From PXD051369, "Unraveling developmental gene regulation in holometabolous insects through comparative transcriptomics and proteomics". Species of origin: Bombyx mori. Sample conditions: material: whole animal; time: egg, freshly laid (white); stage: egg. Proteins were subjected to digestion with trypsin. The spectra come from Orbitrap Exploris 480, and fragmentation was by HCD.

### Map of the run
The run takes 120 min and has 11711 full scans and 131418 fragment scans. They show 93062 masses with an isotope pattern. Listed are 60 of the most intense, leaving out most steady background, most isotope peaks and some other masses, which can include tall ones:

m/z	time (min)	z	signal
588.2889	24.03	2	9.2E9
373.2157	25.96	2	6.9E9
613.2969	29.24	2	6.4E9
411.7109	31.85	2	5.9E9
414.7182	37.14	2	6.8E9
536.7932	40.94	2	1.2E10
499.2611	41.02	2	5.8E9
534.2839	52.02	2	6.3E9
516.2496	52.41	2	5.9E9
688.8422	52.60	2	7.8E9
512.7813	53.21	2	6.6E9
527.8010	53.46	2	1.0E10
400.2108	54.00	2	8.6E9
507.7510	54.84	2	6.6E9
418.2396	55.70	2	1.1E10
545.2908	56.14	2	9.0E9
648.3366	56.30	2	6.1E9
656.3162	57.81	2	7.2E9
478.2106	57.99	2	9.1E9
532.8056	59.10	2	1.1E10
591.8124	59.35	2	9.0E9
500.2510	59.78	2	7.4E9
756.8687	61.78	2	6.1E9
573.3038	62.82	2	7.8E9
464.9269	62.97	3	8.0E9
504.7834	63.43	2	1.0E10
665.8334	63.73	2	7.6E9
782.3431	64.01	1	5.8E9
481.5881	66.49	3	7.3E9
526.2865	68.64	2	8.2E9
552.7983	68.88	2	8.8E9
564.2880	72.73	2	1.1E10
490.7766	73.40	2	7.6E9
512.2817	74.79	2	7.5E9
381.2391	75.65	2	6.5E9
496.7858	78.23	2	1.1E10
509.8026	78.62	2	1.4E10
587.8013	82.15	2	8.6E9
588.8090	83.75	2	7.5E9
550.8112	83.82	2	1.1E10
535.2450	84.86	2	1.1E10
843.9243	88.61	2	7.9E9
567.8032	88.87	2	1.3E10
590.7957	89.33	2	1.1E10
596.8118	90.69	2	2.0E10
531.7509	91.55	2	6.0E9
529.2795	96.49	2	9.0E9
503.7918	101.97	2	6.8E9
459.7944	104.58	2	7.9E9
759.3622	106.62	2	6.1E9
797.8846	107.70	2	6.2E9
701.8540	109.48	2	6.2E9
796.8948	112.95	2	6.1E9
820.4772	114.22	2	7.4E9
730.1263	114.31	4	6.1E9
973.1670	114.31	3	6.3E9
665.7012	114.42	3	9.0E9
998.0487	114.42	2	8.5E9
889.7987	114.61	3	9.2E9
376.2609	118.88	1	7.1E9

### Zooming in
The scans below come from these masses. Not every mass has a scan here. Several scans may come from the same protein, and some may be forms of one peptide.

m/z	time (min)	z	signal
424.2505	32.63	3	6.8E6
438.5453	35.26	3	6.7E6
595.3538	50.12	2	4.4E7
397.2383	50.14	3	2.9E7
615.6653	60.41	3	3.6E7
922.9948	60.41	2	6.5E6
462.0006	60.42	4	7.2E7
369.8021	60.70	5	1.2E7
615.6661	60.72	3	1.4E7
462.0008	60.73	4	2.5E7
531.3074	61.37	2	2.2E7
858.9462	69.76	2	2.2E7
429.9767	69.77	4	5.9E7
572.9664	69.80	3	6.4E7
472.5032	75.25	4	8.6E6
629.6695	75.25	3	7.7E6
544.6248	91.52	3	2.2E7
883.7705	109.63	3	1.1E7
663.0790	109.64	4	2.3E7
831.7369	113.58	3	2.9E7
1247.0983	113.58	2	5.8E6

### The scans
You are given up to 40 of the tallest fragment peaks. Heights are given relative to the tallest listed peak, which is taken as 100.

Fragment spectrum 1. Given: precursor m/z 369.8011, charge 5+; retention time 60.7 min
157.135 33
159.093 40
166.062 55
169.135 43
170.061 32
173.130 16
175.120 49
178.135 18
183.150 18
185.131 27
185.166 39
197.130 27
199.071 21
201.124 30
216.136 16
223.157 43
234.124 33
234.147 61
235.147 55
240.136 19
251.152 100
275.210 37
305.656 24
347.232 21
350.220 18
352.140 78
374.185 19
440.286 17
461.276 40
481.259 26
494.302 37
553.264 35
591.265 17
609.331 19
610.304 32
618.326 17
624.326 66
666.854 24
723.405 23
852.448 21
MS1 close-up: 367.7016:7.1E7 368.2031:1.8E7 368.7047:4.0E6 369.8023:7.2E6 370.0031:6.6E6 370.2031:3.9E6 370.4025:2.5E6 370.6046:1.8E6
Marked peaks: {"y2": 275.210, "y4": 461.276, "y5": 624.326, "y6": 723.405, "y7": 852.448, "y10^2": 618.326, "y11^2": 666.854, "y10-18^2": 609.331, "a2": 235.147, "VLH internal": 350.220, "HPVF internal": 481.259, "PVFHE internal": 610.304}
Candidate peptides:
1. YVLHPVFHEVYGEKK, probability 0.99
Protein: Transferrin (692564, O97158)

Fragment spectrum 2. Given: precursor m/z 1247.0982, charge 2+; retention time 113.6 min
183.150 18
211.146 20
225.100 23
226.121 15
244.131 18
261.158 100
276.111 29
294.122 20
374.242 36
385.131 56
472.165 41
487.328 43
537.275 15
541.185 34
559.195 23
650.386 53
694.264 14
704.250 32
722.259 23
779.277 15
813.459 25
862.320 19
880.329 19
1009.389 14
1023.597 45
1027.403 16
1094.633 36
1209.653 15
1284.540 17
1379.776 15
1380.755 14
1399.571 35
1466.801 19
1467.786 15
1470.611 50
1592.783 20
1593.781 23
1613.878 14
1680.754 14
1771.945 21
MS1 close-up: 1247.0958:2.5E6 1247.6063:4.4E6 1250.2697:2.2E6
Marked peaks: {"y2": 261.158, "y3": 374.242, "y4": 487.328, "y5": 650.386, "y6": 813.459, "y8": 1023.597, "y9": 1094.633, "y10": 1209.653, "y12": 1379.776, "y13": 1466.801, "y14": 1613.878, "y16": 1771.945, "b3": 385.131, "b4": 472.165, "b5": 559.195, "b6": 722.259, "b7": 779.277, "b8": 880.329, "b9": 1027.403, "b12": 1284.540, "b13": 1399.571, "b14": 1470.611, "b16": 1680.754, "y2-17": 244.131, "b5-18": 541.185, "b6-18": 704.250, "b8-18": 862.320, "b9-18": 1009.389, "a6": 694.264, "PL-28 internal": 183.150, "PL internal": 211.146, "HS internal": 225.100, "PLYY internal": 537.275}
Candidate peptides:
1. SC[+57.0215]HSSYGTFSGLDAPLYYLINK, probability 0.99
Protein: Transferrin (692564, O97158)

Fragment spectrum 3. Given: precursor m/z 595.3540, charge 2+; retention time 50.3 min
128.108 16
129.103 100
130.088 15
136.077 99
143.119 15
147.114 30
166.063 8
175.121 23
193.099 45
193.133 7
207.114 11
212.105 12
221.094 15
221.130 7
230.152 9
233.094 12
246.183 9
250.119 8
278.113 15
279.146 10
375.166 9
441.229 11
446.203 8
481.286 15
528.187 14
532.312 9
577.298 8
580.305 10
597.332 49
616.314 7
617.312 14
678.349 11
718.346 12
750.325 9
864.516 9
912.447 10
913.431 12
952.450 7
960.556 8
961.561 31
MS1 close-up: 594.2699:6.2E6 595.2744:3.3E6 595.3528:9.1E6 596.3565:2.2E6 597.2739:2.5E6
Marked peaks: {"y1": 147.114, "y2": 246.183, "y9": 960.556, "b2": 230.152, "y1-18": 129.103, "y1-17": 130.088, "PNY internal": 375.166, "PNYA internal": 446.203, "immonium Y": 136.077}
Candidate peptides:
1. KTPNYAVAVVK, probability 0.90
Protein: Transferrin (692564, O97158)

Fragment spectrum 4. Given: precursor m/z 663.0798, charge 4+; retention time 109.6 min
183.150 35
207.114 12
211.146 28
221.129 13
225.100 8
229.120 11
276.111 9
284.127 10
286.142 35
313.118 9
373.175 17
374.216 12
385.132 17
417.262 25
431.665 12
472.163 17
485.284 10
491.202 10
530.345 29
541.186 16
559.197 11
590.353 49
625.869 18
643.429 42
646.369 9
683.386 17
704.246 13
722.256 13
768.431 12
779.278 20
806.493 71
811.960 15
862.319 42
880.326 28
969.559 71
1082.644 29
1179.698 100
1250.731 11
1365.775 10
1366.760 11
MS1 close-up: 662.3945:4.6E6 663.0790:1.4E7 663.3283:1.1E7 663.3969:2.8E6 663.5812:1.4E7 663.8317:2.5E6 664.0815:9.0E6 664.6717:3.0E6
Against scan 2, this peptide measures about 156.11 Da heavier. Shared peaks include that scan's b3, b4, b5, b6, b7 and b8. Moved by the same mass: that scan's y2 to 417.262 (y3 here), y3 to 530.345 (y4 here), y4 to 643.429 (y5 here), y5 to 806.493 (y6 here), y6 to 969.559 (y7 here).
Marked peaks: {"y3": 417.262, "y4": 530.345, "y5": 643.429, "y6": 806.493, "y7": 969.559, "y7^2": 485.284, "y8": 1082.644, "y9": 1179.698, "y9^2": 590.353, "y10": 1250.731, "y10^2": 625.869, "y11": 1365.775, "y11^2": 683.386, "y13^2": 768.431, "y14^2": 811.960, "b3": 385.132, "b4": 472.163, "b5": 559.197, "b6": 722.256, "b7": 779.278, "b8": 880.326, "b5-18": 541.186, "b6-18": 704.246, "b8-18": 862.319, "b8-18^2": 431.665, "PL-28 internal": 183.150, "PL internal": 211.146, "HS internal": 225.100, "LD internal": 229.120, "DAP internal": 284.127, "GLD internal": 286.142, "SGLD internal": 373.175}
Candidate peptides:
1. SC[+57.0215]HSSYGTFSGLDAPLYYLINKR, probability 0.99
Protein: Transferrin (692564, O97158)

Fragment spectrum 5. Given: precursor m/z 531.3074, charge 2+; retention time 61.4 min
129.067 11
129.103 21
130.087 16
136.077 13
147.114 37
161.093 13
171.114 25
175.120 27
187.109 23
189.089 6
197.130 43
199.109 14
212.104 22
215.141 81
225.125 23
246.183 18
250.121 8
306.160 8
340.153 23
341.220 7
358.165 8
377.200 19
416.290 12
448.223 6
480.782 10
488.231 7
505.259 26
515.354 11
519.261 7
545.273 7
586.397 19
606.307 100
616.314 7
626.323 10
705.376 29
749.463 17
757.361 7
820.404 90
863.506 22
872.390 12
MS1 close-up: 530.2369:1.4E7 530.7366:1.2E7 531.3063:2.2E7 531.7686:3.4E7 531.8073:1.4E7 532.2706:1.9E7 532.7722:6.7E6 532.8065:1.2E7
Marked peaks: {"y1": 147.114, "y2": 246.183, "y4": 416.290, "y5": 515.354, "y6": 586.397, "y7": 749.463, "y8": 863.506, "y9^2": 480.782, "b2": 199.109, "y1-18": 129.103, "y1-17": 130.087, "a2": 171.114, "AVAV internal": 341.220, "NYAV internal": 448.223, "PNYAV internal": 545.273, "PNYAVA internal": 616.314, "immonium Y": 136.077}
Candidate peptides:
1. TPNYAVAVVK, probability 0.99
Protein: Transferrin (692564, O97158)

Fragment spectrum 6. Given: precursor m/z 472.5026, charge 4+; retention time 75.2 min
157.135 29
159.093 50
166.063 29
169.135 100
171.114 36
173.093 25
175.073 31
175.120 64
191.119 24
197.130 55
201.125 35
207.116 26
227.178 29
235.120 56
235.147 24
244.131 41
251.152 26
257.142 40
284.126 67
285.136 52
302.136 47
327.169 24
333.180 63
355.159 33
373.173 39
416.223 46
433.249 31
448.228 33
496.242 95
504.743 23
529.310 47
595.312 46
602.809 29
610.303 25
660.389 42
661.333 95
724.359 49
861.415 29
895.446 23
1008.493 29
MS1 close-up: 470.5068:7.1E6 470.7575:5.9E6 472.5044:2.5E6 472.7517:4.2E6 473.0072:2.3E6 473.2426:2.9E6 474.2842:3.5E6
Marked peaks: {"y3": 333.180, "y4": 496.242, "y5": 595.312, "y6": 724.359, "y7": 861.415, "y8": 1008.493, "y8^2": 504.743, "y10^2": 602.809, "b1": 171.114, "b3": 433.249, "b3-17": 416.223, "b4-17": 529.310, "PVFHE internal": 610.303}
Candidate peptides:
1. [+42.0106]-KYVLHPVFHEVYGEK, probability 0.85
Protein: Transferrin (692564, O97158)

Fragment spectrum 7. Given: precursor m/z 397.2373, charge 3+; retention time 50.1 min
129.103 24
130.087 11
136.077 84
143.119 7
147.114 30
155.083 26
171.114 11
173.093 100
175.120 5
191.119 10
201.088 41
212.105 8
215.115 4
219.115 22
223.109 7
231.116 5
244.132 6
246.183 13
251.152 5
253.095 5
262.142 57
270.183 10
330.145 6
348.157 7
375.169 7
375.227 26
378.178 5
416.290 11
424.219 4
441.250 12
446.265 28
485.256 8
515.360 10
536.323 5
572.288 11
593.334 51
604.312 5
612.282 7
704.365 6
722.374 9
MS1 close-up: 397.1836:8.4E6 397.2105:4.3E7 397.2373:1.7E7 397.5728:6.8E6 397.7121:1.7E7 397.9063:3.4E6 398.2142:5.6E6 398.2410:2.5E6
Against scan 5, this peptide measures about 128.09 Da heavier. Shared peaks include that scan's y1, y2, y4 and y5.
Marked peaks: {"y1": 147.114, "y2": 246.183, "y4": 416.290, "y5": 515.360, "b4": 441.250, "b5": 604.312, "y1-18": 129.103, "y1-17": 130.087, "b4-17": 424.219, "VAV internal": 270.183, "PNY internal": 375.169, "immonium Y": 136.077}
Candidate peptides:
1. KTPNYAVAVVK, probability 0.99
Protein: Transferrin (692564, O97158)

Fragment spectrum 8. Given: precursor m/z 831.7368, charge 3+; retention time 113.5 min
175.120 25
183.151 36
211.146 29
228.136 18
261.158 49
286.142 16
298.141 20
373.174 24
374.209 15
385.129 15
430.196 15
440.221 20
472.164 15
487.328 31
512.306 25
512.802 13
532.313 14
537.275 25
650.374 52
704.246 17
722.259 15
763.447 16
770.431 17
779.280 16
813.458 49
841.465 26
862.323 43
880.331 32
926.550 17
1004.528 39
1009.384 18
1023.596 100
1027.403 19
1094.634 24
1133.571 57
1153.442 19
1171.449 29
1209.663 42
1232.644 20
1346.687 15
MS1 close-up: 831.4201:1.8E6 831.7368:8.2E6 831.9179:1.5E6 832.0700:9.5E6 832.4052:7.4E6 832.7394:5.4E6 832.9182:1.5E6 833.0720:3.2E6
The same neutral mass as scan 2, at another charge and at about the same time. The peaks in common include scan 2's b8, b9, y2, y4, y6, y8, y9 and y10.
Marked peaks: {"y2": 261.158, "y4": 487.328, "y6": 813.458, "y7": 926.550, "y8": 1023.596, "y8^2": 512.306, "y9": 1094.634, "y10": 1209.663, "b3": 385.129, "b4": 472.164, "b6": 722.259, "b7": 779.280, "b8": 880.331, "b9": 1027.403, "b11": 1171.449, "b6-18": 704.246, "b8-18": 862.323, "b9-18": 1009.384, "b11-18": 1153.442, "PL-28 internal": 183.151, "PL internal": 211.146, "IN internal": 228.136, "GLD internal": 286.142, "SGLD internal": 373.174, "PLY internal": 374.209, "LYY internal": 440.221, "PLYY internal": 537.275, "PLYYLI internal": 763.447}
Candidate peptides:
1. SC[+57.0215]HSSYGTFSGLDAPLYYLINK, probability 0.99
Protein: Transferrin (692564, O97158)

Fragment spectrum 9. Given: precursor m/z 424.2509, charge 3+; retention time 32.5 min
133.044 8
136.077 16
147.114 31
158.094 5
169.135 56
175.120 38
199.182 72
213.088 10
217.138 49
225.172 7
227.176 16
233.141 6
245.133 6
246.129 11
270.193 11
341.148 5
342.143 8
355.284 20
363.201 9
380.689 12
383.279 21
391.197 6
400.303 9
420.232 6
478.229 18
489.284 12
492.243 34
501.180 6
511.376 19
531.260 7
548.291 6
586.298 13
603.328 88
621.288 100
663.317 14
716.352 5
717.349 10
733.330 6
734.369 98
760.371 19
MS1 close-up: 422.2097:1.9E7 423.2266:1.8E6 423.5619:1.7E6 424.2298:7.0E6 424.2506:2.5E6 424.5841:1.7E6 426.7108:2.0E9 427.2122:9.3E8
Marked peaks: {"y1": 147.114, "y3": 420.232, "y4": 548.291, "y5": 663.317, "y6": 760.371, "y6^2": 380.689, "b2": 270.193, "b3": 383.279, "b4": 511.376, "y4-17": 531.260, "a3": 355.284, "immonium C(cam)": 133.044}
Candidate peptides:
1. RIIKPDQC[+57.0215]IK, probability 0.99
Protein: Transferrin (692564, O97158)

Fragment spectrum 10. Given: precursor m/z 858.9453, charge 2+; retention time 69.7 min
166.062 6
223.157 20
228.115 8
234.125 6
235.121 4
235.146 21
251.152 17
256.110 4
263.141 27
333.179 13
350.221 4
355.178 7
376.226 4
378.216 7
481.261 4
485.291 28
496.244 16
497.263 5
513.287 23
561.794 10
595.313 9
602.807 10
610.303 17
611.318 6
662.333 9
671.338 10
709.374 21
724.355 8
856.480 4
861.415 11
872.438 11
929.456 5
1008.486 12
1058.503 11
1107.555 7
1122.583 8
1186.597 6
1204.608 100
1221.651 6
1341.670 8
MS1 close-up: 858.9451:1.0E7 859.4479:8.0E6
Relative to scan 1, the neutral mass is about 128.09 Da lighter. Shifted by that mass, divided by the ion's charge: that scan's y4 to 333.179 (y3 here), y5 to 496.244 (y4 here), y6 to 595.313 (y5 here), y7 to 724.355 (y6 here), y11^2 to 602.807 (y10^2 here).
Marked peaks: {"y3": 333.179, "y4": 496.244, "y5": 595.313, "y6": 724.355, "y7": 861.415, "y8": 1008.486, "y9": 1107.555, "y10": 1204.608, "y10^2": 602.807, "y11": 1341.670, "y11^2": 671.338, "b2": 263.141, "b3": 376.226, "b4": 513.287, "b7": 856.480, "b9": 1122.583, "b9^2": 561.794, "b10": 1221.651, "y10-18": 1186.597, "y11-18^2": 662.333, "a2": 235.146, "a4": 485.291, "LH-28 internal": 223.157, "HP internal": 235.121, "LH internal": 251.152, "VLH internal": 350.221, "HPVF internal": 481.261, "PVFHE internal": 610.303, "PVFHEV internal": 709.374}
Candidate peptides:
1. YVLHPVFHEVYGEK, probability 0.99
Protein: Transferrin (692564, O97158)

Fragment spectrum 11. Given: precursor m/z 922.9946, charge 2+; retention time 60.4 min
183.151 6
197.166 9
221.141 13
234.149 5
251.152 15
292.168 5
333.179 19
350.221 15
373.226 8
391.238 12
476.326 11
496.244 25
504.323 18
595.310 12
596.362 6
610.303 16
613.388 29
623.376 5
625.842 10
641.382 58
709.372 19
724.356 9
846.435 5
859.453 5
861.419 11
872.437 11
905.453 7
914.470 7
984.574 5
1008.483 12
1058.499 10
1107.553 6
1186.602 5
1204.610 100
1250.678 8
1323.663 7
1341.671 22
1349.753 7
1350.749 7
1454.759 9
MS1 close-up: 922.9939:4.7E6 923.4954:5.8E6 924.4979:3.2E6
Compared with scan 6, the neutral mass is about 42.01 Da lighter. The peaks in common include scan 6's y3, y4, y5, y6, y7 and y8. Shifted by that mass: scan 6's b3 to 391.238.
Marked peaks: {"y3": 333.179, "y4": 496.244, "y5": 595.310, "y6": 724.356, "y7": 861.419, "y8": 1008.483, "y9": 1107.553, "y10": 1204.610, "y11": 1341.671, "y12": 1454.759, "b2": 292.168, "b3": 391.238, "b4": 504.323, "b5": 641.382, "b8": 984.574, "b10": 1250.678, "b10^2": 625.842, "b11": 1349.753, "y10-18": 1186.602, "y11-18": 1323.663, "b3-18": 373.226, "b5-18": 623.376, "a4": 476.326, "a5": 613.388, "LH internal": 251.152, "VLH internal": 350.221, "PVFHE internal": 610.303, "PVFHEV internal": 709.372, "b11 13C": 1350.749}
Candidate peptides:
1. KYVLHPVFHEVYGEK, probability 0.99
Protein: Transferrin (692564, O97158)

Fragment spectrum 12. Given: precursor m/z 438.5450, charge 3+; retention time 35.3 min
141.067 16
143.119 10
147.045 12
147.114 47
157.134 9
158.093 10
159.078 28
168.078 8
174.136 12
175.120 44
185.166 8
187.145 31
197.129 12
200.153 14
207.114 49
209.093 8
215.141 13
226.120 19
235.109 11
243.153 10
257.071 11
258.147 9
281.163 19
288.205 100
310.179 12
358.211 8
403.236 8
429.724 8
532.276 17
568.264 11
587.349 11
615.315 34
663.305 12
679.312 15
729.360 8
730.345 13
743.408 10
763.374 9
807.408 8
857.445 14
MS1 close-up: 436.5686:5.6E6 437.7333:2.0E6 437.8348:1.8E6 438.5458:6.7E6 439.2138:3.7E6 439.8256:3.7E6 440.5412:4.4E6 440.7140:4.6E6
Marked peaks: {"y1": 175.120, "y2": 288.205, "y3": 403.236, "y4": 532.276, "y5": 679.312, "y6": 807.408, "b2": 159.078, "y1-17": 158.093, "y5-64": 615.315, "y6-64": 743.408, "b2-18": 141.067}
Candidate peptides:
1. GTSFNKM[+15.9949]EDLR, probability 0.99
Protein: Transferrin (692564, O97158)

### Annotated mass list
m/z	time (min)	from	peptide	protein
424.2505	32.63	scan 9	RIIKPDQC[+57.0215]IK	Transferrin (O97158)
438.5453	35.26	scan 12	GTSFNKM[+15.9949]EDLR	Transferrin (O97158)
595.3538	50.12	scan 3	KTPNYAVAVVK	Transferrin (O97158)
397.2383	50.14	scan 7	KTPNYAVAVVK	Transferrin (O97158)
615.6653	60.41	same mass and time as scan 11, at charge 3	KYVLHPVFHEVYGEK	Transferrin (O97158)
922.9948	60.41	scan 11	KYVLHPVFHEVYGEK	Transferrin (O97158)
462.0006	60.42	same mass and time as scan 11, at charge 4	KYVLHPVFHEVYGEK	Transferrin (O97158)
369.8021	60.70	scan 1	YVLHPVFHEVYGEKK	Transferrin (O97158)
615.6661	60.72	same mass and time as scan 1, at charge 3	YVLHPVFHEVYGEKK	Transferrin (O97158)
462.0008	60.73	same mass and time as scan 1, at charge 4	YVLHPVFHEVYGEKK	Transferrin (O97158)
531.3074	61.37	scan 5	TPNYAVAVVK	Transferrin (O97158)
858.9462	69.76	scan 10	YVLHPVFHEVYGEK	Transferrin (O97158)
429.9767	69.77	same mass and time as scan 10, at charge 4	YVLHPVFHEVYGEK	Transferrin (O97158)
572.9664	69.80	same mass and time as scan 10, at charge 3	YVLHPVFHEVYGEK	Transferrin (O97158)
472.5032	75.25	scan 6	[+42.0106]-KYVLHPVFHEVYGEK	Transferrin (O97158)
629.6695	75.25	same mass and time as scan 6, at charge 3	[+42.0106]-KYVLHPVFHEVYGEK	Transferrin (O97158)
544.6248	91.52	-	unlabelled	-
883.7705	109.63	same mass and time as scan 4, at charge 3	SC[+57.0215]HSSYGTFSGLDAPLYYLINKR	Transferrin (O97158)
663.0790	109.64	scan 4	SC[+57.0215]HSSYGTFSGLDAPLYYLINKR	Transferrin (O97158)
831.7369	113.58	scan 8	SC[+57.0215]HSSYGTFSGLDAPLYYLINK	Transferrin (O97158)
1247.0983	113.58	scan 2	SC[+57.0215]HSSYGTFSGLDAPLYYLINK	Transferrin (O97158)

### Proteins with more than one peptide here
- Scans 1, 2, 3, 4, 5, 6, 7, 8, 9, 10, 11 and 12: 9 peptides of Transferrin (692564, O97158). These scans cover residues 436-461, 463-473 and 477-508 of its 681 residues.